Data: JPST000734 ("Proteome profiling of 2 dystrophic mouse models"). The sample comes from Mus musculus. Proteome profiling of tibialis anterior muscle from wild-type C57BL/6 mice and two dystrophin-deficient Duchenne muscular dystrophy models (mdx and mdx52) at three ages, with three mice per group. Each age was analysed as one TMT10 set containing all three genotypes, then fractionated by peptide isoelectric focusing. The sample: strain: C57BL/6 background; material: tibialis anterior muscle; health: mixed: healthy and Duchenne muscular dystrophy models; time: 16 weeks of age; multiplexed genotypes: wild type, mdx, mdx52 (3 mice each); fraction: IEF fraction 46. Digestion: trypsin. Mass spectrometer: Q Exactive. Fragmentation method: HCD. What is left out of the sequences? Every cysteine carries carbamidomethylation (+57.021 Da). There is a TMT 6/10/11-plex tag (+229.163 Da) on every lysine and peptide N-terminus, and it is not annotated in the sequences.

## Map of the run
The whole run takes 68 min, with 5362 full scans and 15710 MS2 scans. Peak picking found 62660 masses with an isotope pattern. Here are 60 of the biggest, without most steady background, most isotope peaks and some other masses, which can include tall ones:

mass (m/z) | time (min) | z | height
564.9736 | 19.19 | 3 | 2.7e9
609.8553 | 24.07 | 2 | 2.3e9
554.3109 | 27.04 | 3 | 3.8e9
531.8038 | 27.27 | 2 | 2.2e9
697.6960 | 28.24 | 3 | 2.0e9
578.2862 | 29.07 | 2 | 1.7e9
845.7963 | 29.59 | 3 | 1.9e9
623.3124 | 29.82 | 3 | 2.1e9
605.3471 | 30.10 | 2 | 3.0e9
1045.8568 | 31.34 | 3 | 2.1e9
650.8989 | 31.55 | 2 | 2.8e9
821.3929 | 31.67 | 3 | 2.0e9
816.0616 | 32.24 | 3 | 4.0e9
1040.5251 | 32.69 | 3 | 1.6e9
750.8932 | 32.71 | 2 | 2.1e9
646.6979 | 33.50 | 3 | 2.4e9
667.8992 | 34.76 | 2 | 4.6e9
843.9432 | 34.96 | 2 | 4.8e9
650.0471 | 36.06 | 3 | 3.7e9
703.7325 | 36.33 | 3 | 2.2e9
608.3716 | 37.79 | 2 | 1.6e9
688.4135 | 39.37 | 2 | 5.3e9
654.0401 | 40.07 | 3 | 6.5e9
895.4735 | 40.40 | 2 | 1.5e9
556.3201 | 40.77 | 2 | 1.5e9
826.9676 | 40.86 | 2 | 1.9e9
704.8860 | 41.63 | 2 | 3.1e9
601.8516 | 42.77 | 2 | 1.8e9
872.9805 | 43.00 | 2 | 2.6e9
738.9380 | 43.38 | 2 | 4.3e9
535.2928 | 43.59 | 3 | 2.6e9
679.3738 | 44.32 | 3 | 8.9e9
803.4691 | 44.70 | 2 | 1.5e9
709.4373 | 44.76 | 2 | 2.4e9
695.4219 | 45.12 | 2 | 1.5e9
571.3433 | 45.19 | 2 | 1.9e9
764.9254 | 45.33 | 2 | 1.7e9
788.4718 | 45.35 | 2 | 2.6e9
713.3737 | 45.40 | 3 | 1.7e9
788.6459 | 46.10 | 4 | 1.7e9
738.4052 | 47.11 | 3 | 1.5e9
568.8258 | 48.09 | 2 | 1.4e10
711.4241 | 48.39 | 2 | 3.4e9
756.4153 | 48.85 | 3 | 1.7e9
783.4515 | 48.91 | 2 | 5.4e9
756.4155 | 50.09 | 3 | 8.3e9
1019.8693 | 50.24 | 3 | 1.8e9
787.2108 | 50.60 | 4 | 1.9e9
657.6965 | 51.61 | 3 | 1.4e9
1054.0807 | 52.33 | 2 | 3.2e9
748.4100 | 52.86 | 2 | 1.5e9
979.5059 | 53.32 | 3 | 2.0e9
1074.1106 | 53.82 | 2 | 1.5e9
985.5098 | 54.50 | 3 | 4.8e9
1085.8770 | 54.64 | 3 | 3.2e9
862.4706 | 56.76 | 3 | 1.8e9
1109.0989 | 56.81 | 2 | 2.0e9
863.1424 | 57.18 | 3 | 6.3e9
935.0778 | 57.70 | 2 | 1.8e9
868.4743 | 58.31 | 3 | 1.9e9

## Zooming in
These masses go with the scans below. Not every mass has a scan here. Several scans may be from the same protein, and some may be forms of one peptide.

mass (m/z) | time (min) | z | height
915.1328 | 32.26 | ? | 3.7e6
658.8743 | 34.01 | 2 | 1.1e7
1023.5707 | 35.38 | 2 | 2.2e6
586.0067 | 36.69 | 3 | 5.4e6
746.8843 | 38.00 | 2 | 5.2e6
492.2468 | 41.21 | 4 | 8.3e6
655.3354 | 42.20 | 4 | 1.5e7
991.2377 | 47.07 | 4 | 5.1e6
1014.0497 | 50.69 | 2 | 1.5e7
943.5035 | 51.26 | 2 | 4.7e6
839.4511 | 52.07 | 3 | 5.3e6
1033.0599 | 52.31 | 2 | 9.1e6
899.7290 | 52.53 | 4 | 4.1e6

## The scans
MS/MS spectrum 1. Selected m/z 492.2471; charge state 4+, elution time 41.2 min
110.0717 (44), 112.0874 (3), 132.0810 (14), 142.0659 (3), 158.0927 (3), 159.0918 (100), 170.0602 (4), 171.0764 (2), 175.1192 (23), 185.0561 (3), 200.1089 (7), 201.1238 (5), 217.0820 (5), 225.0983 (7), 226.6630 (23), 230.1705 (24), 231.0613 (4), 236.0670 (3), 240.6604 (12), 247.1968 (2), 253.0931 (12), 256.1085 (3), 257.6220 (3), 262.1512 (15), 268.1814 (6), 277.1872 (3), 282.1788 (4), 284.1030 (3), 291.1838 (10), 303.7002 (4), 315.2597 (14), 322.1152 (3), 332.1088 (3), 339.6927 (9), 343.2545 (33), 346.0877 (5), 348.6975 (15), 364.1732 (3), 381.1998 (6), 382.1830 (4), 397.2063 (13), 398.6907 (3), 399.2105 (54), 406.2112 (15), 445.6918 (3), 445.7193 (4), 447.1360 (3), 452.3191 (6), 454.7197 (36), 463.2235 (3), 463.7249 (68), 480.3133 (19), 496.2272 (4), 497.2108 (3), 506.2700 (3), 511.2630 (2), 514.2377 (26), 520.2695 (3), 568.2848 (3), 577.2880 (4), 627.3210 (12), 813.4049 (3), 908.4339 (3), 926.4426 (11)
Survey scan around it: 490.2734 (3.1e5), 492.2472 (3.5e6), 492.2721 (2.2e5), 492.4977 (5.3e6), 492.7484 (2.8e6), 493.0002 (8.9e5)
Assignments:
* 175.1192 = y1
* 262.1512 = y2
* 399.2105 = y3
* 200.1089 = y3 2+
* 514.2377 = y4
* 257.6220 = y4 2+
* 627.3210 = y5
* 813.4049 = y6
* 496.2272 = y12 3+
* 343.2545 = b1
* 480.3133 = b2
* 240.6604 = b2 2+
* 291.1838 = b3 2+
* 348.6975 = b4 2+
* 406.2112 = b5 2+
* 926.4426 = b6
* 463.7249 = b6 2+
* 520.2695 = b7 2+
* 577.2880 = b8 2+
* 158.0927 = y1-NH3
* 381.1998 = y3-H2O
* 382.1830 = y3-NH3
* 497.2108 = y4-NH3
* 398.6907 = y6-NH3 2+
* 282.1788 = b3-H2O 2+
* 339.6927 = b4-H2O 2+
* 397.2063 = b5-H2O 2+
* 908.4339 = b6-H2O
* 454.7197 = b6-H2O 2+
* 511.2630 = b7-H2O 2+
* 568.2848 = b8-H2O 2+
* 315.2597 = a1
* 452.3191 = a2
* 217.0820 = TD internal
* 225.0983 = HS internal
* 231.0613 = DD internal
* 253.0931 = DH internal
* 332.1088 = TDD internal
* 346.0877 = DDD internal
* 447.1360 = TDDD internal
* 110.0717 = immonium H
* 112.0874 = immonium R-NH3
* 159.0918 = immonium W
* 230.1705 = cleaved tag
Plausible peptides: {"LHTDDDLNWLDHSR": "99%"}
Protein: Talin-2 (Tln2, Q71LX4)

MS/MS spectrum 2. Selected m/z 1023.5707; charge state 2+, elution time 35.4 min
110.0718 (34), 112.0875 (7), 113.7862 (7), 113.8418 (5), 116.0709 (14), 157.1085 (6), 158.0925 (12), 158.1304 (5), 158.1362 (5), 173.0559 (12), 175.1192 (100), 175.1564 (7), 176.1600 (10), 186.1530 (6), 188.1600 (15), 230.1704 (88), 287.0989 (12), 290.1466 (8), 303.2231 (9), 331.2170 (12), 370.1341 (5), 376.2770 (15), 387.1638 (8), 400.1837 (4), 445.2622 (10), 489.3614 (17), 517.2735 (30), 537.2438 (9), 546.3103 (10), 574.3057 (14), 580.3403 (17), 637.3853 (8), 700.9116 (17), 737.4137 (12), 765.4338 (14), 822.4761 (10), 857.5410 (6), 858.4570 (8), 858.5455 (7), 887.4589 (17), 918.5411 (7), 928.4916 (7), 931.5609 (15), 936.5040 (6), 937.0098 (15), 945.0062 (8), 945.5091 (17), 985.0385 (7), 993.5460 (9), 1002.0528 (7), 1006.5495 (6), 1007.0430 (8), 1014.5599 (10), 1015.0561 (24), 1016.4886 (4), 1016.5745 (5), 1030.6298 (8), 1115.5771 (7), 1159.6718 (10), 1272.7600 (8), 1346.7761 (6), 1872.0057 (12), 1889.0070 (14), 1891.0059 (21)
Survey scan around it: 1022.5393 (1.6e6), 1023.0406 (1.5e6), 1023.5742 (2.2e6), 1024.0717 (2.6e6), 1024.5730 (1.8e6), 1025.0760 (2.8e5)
Assignments:
* 175.1192 = y1
* 290.1466 = y2
* 517.2735 = y4
* 887.4589 = y7
* 1115.5771 = y9
* 858.4570 = y12 2+
* 331.2170 = b1
* 445.2622 = b2
* 574.3057 = b3
* 931.5609 = b4
* 1030.6298 = b5
* 1159.6718 = b6
* 580.3403 = b6 2+
* 1272.7600 = b7
* 700.9116 = b8 2+
* 765.4338 = b9 2+
* 1872.0057 = b12
* 936.5040 = b12 2+
* 157.1085 = y1-H2O
* 158.0925 = y1-NH3
* 387.1638 = y3-NH3
* 303.2231 = a1
* 546.3103 = a3
* 1014.5599 = p-H2O 2+
* 1015.0561 = p-NH3 2+
* 112.0875 = immonium R-NH3
* 230.1704 = cleaved tag
Plausible peptides: {"TNEKVELQELNDR": "99%"}
Protein: Desmin (Des, P31001) (or a close relative)

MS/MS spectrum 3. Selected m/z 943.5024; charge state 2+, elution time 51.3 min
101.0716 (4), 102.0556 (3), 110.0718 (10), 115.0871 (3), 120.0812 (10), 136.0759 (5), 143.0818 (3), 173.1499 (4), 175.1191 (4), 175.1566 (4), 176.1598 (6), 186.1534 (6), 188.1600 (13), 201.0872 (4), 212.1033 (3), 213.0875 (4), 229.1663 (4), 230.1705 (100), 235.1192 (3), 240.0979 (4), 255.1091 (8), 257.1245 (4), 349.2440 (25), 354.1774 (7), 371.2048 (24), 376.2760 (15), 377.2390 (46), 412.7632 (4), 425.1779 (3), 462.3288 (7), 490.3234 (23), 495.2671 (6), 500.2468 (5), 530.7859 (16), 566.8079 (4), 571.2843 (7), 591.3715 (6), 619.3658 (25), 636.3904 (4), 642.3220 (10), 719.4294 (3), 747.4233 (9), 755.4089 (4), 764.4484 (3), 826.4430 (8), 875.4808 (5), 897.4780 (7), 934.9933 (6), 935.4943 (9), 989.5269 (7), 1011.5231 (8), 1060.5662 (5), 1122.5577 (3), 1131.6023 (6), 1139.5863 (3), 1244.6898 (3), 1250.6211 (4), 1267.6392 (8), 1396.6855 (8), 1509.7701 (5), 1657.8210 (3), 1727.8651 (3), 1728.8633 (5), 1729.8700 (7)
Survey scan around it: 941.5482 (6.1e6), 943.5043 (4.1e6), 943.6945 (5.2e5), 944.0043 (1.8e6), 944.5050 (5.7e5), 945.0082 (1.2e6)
Assignments:
* 175.1191 = y1
* 371.2048 = y3
* 500.2468 = y4
* 571.2843 = y5
* 642.3220 = y6
* 755.4089 = y7
* 826.4430 = y8
* 897.4780 = y9
* 1011.5231 = y10
* 1139.5863 = y11
* 1267.6392 = y12
* 1396.6855 = y13
* 1509.7701 = y14
* 377.2390 = b1
* 490.3234 = b2
* 619.3658 = b3
* 747.4233 = b4
* 875.4808 = b5
* 989.5269 = b6
* 1060.5662 = b7
* 1131.6023 = b8
* 1244.6898 = b9
* 255.1091 = y2-NH3
* 354.1774 = y3-NH3
* 1122.5577 = y11-NH3
* 1250.6211 = y12-NH3
* 349.2440 = a1
* 462.3288 = a2
* 591.3715 = a3
* 719.4294 = a4
* 934.9933 = p-NH3 2+
* 115.0871 = AA-CO internal
* 143.0818 = AA internal
* 201.0872 = AE internal
* 257.1245 = QQ internal
* 101.0716 = immonium Q
* 102.0556 = immonium E
* 120.0812 = immonium F
* 230.1705 = cleaved tag
* 935.4943 = p-NH3 2+ M+1
Plausible peptides: {"FLEQQNAALAAEVN[-17.0265]R": "75%"}
Protein: Desmin (Des, P31001), if the peptide is right

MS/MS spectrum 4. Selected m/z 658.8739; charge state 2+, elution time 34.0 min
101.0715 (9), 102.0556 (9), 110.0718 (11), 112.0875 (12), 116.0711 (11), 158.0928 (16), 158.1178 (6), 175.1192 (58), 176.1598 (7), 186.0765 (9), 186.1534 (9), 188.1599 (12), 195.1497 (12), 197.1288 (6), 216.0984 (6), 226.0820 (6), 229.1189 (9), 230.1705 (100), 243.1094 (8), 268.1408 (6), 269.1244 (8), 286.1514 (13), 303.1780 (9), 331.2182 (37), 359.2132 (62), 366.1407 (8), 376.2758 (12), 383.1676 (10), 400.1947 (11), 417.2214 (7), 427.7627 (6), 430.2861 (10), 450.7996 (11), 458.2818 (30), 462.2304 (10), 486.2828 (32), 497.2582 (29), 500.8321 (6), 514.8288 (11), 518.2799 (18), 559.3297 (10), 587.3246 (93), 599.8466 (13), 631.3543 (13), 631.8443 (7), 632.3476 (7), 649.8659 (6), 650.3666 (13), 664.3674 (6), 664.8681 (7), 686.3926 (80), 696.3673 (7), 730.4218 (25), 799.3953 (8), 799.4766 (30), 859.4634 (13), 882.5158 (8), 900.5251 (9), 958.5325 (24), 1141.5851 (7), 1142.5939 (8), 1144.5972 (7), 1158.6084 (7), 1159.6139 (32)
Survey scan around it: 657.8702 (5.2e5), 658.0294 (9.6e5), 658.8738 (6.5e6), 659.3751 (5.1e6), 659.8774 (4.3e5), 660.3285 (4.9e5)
Assignments:
* 175.1192 = y1
* 303.1780 = y2
* 417.2214 = y3
* 631.3543 = y5
* 730.4218 = y6
* 859.4634 = y7
* 958.5325 = y8
* 359.2132 = b1
* 458.2818 = b2
* 587.3246 = b3
* 686.3926 = b4
* 799.4766 = b5
* 900.5251 = b6
* 158.0928 = y1-NH3
* 286.1514 = y2-NH3
* 400.1947 = y3-NH3
* 882.5158 = b6-H2O
* 331.2182 = a1
* 430.2861 = a2
* 559.3297 = a3
* 649.8659 = p-H2O 2+
* 216.0984 = TN internal
* 229.1189 = VE internal
* 243.1094 = NQ internal
* 101.0715 = immonium Q
* 102.0556 = immonium E
* 112.0875 = immonium R-NH3
* 230.1705 = cleaved tag
Plausible peptides: {"Q[+0.9840]VEVLTNQR": "99%"}
Protein: Desmin (Des, P31001)

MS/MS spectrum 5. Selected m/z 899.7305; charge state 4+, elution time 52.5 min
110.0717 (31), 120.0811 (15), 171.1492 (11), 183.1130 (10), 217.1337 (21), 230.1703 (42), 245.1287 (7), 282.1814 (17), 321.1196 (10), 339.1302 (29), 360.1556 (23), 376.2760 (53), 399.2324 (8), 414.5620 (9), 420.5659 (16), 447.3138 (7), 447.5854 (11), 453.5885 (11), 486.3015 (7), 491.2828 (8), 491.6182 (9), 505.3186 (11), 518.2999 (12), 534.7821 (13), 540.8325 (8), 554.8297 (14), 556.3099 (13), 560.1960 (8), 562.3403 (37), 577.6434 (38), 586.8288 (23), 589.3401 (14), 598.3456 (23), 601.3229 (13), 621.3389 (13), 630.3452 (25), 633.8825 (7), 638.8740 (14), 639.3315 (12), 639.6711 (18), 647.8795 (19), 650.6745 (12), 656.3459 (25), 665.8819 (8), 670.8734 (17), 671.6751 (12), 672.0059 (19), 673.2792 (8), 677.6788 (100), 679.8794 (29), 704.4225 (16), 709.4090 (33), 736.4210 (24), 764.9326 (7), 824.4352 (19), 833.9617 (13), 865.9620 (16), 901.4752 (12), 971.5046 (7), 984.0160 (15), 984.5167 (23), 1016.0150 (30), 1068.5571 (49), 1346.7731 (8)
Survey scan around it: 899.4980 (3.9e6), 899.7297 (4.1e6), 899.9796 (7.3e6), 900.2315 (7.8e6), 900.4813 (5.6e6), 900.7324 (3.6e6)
Assignments:
* 376.2760 = y1
* 505.3186 = y2
* 562.3403 = y3
* 709.4090 = y4
* 824.4352 = y5
* 971.5046 = y6
* 1068.5571 = y7
* 534.7821 = y7 2+
* 518.2999 = b5 2+
* 586.8288 = b6 2+
* 630.3452 = b7 2+
* 420.5659 = b7 3+
* 679.8794 = b8 2+
* 453.5885 = b8 3+
* 736.4210 = b9 2+
* 491.2828 = b9 3+
* 764.9326 = b10 2+
* 865.9620 = b12 2+
* 577.6434 = b12 3+
* 901.4752 = b13 2+
* 601.3229 = b13 3+
* 639.3315 = b14 3+
* 1016.0150 = b15 2+
* 677.6788 = b15 3+
* 621.3389 = b7-H2O 2+
* 670.8734 = b8-H2O 2+
* 217.1337 = PF-CO internal
* 245.1287 = PF internal
* 360.1556 = PFD internal
* 110.0717 = immonium H
* 120.0811 = immonium F
* 230.1703 = cleaved tag
* 491.6182 = b9 3+ M+1
* 639.6711 = b14 3+ M+1
Plausible peptides: {"M[+15.9949]KETAHSVLGSDANDVVVTVPFDFGEK": "99%"}
Protein: Heat shock 70 kDa protein 14 (Hspa14, Q99M31)

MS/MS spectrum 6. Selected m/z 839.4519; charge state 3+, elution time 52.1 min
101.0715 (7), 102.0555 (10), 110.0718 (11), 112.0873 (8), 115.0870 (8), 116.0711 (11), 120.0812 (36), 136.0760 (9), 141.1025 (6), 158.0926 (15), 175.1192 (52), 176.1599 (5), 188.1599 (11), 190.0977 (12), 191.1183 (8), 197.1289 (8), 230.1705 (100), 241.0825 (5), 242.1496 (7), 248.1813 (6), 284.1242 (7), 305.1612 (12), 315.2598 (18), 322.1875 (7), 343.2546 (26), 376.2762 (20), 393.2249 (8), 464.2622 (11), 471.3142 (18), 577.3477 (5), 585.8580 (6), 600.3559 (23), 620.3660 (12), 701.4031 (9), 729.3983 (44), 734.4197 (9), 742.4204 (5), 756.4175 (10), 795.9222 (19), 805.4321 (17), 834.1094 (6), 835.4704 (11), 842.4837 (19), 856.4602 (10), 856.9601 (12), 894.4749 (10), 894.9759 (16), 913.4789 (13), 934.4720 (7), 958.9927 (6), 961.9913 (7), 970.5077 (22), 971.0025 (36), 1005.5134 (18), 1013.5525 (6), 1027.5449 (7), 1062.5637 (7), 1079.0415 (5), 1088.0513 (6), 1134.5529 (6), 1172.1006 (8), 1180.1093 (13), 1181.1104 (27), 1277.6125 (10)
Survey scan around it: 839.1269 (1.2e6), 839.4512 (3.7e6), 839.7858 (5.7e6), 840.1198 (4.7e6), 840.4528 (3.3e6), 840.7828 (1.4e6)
Assignments:
* 175.1192 = y1
* 322.1875 = y2
* 393.2249 = y3
* 464.2622 = y4
* 577.3477 = y5
* 805.4321 = y7
* 934.4720 = y8
* 1005.5134 = y9
* 1134.5529 = y10
* 1277.6125 = y11
* 894.4749 = y15 2+
* 958.9927 = y16 2+
* 343.2546 = b1
* 471.3142 = b2
* 600.3559 = b3
* 729.3983 = b4
* 842.4837 = b5
* 620.3660 = b8 2+
* 756.4175 = b10 2+
* 856.4602 = b12 2+
* 913.4789 = b13 2+
* 970.5077 = b14 2+
* 1062.5637 = b16 2+
* 158.0926 = y1-NH3
* 305.1612 = y2-NH3
* 1079.0415 = y18-NH3 2+
* 961.9913 = b14-NH3 2+
* 315.2598 = a1
* 701.4031 = a4
* 242.1496 = IQ internal
* 101.0715 = immonium Q
* 102.0555 = immonium E
* 112.0873 = immonium R-NH3
* 120.0812 = immonium F
* 230.1705 = cleaved tag
* 856.9601 = b12 2+ M+1
* 894.9759 = y15 2+ M+1
* 971.0025 = b14 2+ M+1
Plausible peptides: {"LQEEIQLRE[+14.0157]EAENNLAAFR": "80%", "LQEEIQLREE[+14.0157]AENNLAAFR": "10%"}
Positional isomers that this scan does not fully resolve.
Protein: Desmin (Des, P31001)

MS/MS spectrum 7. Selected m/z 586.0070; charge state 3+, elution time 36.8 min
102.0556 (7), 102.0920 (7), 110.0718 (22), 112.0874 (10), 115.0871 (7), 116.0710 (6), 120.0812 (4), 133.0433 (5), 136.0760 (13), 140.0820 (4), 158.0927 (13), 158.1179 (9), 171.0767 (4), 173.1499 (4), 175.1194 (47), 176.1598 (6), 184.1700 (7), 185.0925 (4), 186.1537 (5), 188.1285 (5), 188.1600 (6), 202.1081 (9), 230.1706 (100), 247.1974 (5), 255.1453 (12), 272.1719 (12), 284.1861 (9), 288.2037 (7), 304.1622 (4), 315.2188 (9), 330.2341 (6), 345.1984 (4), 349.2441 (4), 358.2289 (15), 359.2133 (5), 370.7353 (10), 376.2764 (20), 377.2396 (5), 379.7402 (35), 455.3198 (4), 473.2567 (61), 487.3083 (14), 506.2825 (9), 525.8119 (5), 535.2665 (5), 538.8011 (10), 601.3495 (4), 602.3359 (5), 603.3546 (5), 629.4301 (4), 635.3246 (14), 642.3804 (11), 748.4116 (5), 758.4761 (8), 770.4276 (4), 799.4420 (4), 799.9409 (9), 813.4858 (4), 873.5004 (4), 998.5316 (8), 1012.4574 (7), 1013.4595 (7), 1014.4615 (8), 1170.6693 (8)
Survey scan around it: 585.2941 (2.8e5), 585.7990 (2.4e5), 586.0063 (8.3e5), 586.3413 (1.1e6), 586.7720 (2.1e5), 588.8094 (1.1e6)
Assignments:
* 175.1194 = y1
* 272.1719 = y2
* 629.4301 = y3
* 315.2188 = y3 2+
* 758.4761 = y4
* 379.7402 = y4 2+
* 873.5004 = y5
* 1170.6693 = y8
* 642.3804 = y9 2+
* 358.2289 = b1
* 473.2567 = b2
* 770.4276 = b5
* 998.5316 = b7
* 158.0927 = y1-NH3
* 255.1453 = y2-NH3
* 370.7353 = y4-H2O 2+
* 330.2341 = a1
* 602.3359 = DEK internal
* 102.0556 = immonium E
* 112.0874 = immonium R-NH3
* 230.1706 = cleaved tag
Plausible peptides: {"QDLPSLDEKPR": "99%"}
Protein: Heat shock 70 kDa protein 4L (Hspa4l, P48722)

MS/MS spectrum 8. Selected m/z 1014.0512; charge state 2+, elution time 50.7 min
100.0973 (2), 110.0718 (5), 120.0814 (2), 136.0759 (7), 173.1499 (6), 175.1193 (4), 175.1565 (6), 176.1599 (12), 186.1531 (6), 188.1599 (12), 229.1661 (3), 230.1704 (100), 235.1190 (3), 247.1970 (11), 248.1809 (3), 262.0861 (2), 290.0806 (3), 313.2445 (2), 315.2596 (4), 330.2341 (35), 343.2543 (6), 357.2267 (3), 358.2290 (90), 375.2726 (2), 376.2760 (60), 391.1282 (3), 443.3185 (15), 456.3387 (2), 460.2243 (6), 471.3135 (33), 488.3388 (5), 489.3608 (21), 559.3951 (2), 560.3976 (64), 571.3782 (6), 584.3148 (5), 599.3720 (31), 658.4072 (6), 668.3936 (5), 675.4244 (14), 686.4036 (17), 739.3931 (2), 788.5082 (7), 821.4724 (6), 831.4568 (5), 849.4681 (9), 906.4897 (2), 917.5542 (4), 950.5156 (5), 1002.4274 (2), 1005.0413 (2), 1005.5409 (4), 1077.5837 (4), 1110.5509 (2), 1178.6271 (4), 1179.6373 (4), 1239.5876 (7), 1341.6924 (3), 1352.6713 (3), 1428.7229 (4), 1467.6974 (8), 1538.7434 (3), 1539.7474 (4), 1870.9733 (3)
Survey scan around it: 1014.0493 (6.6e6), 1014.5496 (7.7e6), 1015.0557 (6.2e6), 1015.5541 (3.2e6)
Assignments:
* 376.2760 = y1
* 489.3608 = y2
* 560.3976 = y3
* 675.4244 = y4
* 788.5082 = y5
* 917.5542 = y6
* 1077.5837 = y7
* 1178.6271 = y8
* 1341.6924 = y9
* 1428.7229 = y10
* 358.2290 = b1
* 471.3135 = b2
* 599.3720 = b3
* 686.4036 = b4
* 849.4681 = b5
* 950.5156 = b6
* 1110.5509 = b7
* 1239.5876 = b8
* 1352.6713 = b9
* 1467.6974 = b10
* 1538.7434 = b11
* 1539.7474 = y11-NH3
* 668.3936 = b4-H2O
* 831.4568 = b5-H2O
* 330.2341 = a1
* 443.3185 = a2
* 571.3782 = a3
* 658.4072 = a4
* 821.4724 = a5
* 1005.0413 = p-H2O 2+
* 1005.5409 = p-NH3 2+
* 262.0861 = TC internal
* 290.0806 = CE internal
* 391.1282 = TCE internal
* 136.0759 = immonium Y
* 230.1704 = cleaved tag
* 1179.6373 = y8 M+1
Plausible peptides: {"QIQSYTCEIDALK": "99%"}
Protein: Desmin (Des, P31001)

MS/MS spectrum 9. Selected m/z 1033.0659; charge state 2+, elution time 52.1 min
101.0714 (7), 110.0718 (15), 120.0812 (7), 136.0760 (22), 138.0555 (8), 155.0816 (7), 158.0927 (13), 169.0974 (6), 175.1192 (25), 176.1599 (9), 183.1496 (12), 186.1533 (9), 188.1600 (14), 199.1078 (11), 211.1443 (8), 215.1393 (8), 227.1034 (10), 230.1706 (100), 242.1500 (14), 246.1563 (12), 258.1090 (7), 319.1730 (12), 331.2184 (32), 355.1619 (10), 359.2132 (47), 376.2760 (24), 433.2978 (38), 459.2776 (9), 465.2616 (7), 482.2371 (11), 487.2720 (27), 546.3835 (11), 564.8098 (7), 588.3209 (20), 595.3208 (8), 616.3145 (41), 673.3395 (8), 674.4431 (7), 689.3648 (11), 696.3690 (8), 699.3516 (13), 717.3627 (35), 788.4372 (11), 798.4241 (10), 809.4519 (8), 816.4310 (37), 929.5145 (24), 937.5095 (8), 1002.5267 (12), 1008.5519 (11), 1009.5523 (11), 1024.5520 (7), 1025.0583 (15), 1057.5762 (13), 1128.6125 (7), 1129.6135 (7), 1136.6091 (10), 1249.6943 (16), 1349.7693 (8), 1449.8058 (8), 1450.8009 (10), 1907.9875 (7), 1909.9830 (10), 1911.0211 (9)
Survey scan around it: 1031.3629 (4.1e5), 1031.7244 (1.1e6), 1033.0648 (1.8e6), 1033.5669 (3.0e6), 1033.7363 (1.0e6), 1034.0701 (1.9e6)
Assignments:
* 175.1192 = y1
* 319.1730 = y3
* 482.2371 = y4
* 595.3208 = y5
* 696.3690 = y6
* 809.4519 = y7
* 937.5095 = y8
* 1008.5519 = y9
* 1136.6091 = y10
* 1249.6943 = y11
* 1449.8058 = y13
* 359.2132 = b1
* 487.2720 = b2
* 616.3145 = b3
* 717.3627 = b4
* 816.4310 = b5
* 929.5145 = b6
* 1057.5762 = b7
* 1128.6125 = b8
* 158.0927 = y1-NH3
* 699.3516 = b4-H2O
* 798.4241 = b5-H2O
* 331.2184 = a1
* 459.2776 = a2
* 588.3209 = a3
* 689.3648 = a4
* 788.4372 = a5
* 1024.5520 = p-NH3 2+
* 215.1393 = LT internal
* 242.1500 = LQ internal
* 258.1090 = QE internal
* 101.0714 = immonium Q
* 136.0760 = immonium Y
* 230.1706 = cleaved tag
* 1009.5523 = y9 M+1
* 1025.0583 = p-NH3 2+ M+1
* 1129.6135 = b8 M+1
* 1450.8009 = y13 M+1
Plausible peptides: {"EQETVLQAQLTLYSGR": "99%"}
Protein: Beta-taxilin (Txlnb, Q8VBT1)

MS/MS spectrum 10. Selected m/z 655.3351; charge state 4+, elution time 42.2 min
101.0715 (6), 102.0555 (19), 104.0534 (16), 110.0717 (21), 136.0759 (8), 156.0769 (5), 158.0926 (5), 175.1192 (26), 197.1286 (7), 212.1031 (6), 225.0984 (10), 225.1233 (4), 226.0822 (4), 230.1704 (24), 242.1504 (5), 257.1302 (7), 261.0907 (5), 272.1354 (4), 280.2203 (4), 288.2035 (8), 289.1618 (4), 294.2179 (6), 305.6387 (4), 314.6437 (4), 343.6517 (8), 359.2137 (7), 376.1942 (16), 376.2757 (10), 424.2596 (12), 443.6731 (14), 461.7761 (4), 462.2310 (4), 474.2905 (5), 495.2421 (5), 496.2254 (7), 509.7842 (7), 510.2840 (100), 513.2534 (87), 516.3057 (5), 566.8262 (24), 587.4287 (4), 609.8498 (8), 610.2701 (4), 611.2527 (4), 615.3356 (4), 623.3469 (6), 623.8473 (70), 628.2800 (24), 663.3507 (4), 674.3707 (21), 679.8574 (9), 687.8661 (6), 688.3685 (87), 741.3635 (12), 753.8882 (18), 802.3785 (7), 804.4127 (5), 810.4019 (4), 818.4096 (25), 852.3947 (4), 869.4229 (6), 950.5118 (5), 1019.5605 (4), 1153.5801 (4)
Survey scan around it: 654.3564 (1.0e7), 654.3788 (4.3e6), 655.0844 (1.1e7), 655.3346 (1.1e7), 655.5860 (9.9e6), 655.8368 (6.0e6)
Assignments: none made
Plausible peptides: unidentified

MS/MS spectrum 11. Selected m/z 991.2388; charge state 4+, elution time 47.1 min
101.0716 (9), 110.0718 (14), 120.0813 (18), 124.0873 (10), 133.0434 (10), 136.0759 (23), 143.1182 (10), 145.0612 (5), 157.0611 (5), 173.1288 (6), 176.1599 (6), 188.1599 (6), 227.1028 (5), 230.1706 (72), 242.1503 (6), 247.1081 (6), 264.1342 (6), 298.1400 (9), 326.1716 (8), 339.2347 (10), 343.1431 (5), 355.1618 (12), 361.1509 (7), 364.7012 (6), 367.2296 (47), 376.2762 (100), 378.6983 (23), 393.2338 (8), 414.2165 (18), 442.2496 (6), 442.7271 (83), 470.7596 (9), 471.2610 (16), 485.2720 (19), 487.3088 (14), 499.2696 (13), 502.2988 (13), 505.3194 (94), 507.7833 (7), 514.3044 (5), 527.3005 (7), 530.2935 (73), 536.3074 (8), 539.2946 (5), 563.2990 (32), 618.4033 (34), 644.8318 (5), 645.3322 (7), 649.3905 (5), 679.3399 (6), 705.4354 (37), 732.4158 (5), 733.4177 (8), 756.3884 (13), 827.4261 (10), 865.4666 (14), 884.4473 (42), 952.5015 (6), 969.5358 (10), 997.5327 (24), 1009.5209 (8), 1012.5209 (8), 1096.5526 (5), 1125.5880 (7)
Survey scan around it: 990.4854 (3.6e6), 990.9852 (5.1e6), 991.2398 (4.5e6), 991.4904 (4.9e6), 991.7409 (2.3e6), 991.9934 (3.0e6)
Assignments:
* 376.2762 = y1
* 505.3194 = y2
* 618.4033 = y3
* 705.4354 = y4
* 865.4666 = y5
* 952.5015 = y6
* 1009.5209 = y7
* 1096.5526 = y8
* 1012.5209 = y16 2+
* 367.2296 = b1
* 530.2935 = b2
* 756.3884 = b4
* 378.6983 = b4 2+
* 827.4261 = b5
* 414.2165 = b5 2+
* 884.4473 = b6
* 442.7271 = b6 2+
* 997.5327 = b7
* 499.2696 = b7 2+
* 1125.5880 = b8
* 563.2990 = b8 2+
* 644.8318 = b9 2+
* 487.3088 = y2-H2O
* 679.3399 = b10-H2O 2+
* 339.2347 = a1
* 502.2988 = a2
* 969.5358 = a7
* 145.0612 = SG internal
* 227.1028 = PE internal
* 242.1503 = IQ internal
* 298.1400 = PEA internal
* 326.1716 = PLD internal
* 355.1618 = PEAG internal
* 101.0716 = immonium Q
* 110.0718 = immonium H
* 120.0813 = immonium F
* 133.0434 = immonium C(cam)
* 136.0759 = immonium Y
* 230.1706 = cleaved tag
* 645.3322 = b9 2+ M+1
Plausible peptides: {"HYPEAGIQYSSTTTGDGRPLDIEFSGSCSLEK via the M+1 peak": "85%"}
Protein: NADH dehydrogenase [ubiquinone] 1 alpha subcomplex subunit 10, mitochondrial (Ndufa10, Q99LC3)

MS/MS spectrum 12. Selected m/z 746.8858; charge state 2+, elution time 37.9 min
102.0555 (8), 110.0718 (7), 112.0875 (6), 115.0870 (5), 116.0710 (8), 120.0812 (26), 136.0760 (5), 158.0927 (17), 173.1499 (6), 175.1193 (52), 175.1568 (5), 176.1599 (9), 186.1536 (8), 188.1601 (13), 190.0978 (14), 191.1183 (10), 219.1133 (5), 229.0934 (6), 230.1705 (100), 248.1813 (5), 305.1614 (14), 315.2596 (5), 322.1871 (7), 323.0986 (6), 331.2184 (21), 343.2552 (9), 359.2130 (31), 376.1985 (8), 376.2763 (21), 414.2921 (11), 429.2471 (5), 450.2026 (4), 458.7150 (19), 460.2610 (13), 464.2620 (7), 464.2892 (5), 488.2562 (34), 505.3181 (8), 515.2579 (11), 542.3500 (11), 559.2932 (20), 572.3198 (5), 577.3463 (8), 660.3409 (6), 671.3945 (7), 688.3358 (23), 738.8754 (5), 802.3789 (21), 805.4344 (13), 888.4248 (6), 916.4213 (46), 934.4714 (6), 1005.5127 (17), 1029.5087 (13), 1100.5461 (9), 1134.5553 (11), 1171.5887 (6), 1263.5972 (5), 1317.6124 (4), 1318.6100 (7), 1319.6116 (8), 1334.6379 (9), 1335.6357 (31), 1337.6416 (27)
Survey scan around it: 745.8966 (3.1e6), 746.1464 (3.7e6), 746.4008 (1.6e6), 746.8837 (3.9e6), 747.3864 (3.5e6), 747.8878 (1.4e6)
Assignments:
* 175.1193 = y1
* 322.1871 = y2
* 464.2620 = y4
* 577.3463 = y5
* 805.4344 = y7
* 934.4714 = y8
* 1005.5127 = y9
* 1134.5553 = y10
* 359.2130 = b1
* 488.2562 = b2
* 559.2932 = b3
* 688.3358 = b4
* 802.3789 = b5
* 916.4213 = b6
* 1029.5087 = b7
* 1100.5461 = b8
* 1171.5887 = b9
* 158.0927 = y1-NH3
* 305.1614 = y2-NH3
* 376.1985 = y3-NH3
* 331.2184 = a1
* 460.2610 = a2
* 660.3409 = a4
* 888.4248 = a6
* 191.1183 = AF-CO internal
* 219.1133 = AF internal
* 229.0934 = NN internal
* 102.0555 = immonium E
* 112.0875 = immonium R-NH3
* 120.0812 = immonium F
* 230.1705 = cleaved tag
Plausible peptides: {"EEAENNLAAFR": "99%"}
Protein: Desmin (Des, P31001)

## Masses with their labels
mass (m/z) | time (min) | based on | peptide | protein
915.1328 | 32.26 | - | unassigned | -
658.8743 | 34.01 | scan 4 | Q[+0.9840]VEVLTNQR | Des
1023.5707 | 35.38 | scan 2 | TNEKVELQELNDR | Des (or a close relative)
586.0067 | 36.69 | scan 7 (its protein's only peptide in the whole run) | QDLPSLDEKPR | Hspa4l (rests on one peptide)
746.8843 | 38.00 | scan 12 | EEAENNLAAFR | Des
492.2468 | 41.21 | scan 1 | LHTDDDLNWLDHSR | Tln2
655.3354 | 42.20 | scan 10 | unassigned | -
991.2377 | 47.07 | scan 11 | HYPEAGIQYSSTTTGDGRPLDIEFSGSCSLEK via the M+1 peak | Ndufa10
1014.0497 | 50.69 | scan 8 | QIQSYTCEIDALK | Des
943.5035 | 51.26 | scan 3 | FLEQQNAALAAEVN[-17.0265]R (uncertain) | Des, if the peptide is right
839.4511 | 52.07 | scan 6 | LQEEIQLRE[+14.0157]EAENNLAAFR (site uncertain) | Des
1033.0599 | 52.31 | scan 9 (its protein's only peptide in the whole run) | EQETVLQAQLTLYSGR | Txlnb (rests on one peptide)
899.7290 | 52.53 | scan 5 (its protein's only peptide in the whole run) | M[+15.9949]KETAHSVLGSDANDVVVTVPFDFGEK | Hspa14 (rests on one peptide)

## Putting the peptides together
- Scans 2, 4, 6, 8 and 12: 5 peptides of Desmin (Des, P31001). These scans cover residues 105-117, 164-172, 193-211 and 326-338 of its 469 residues. 1 of the peptides could also come from a close relative. Scan 3 may belong here too.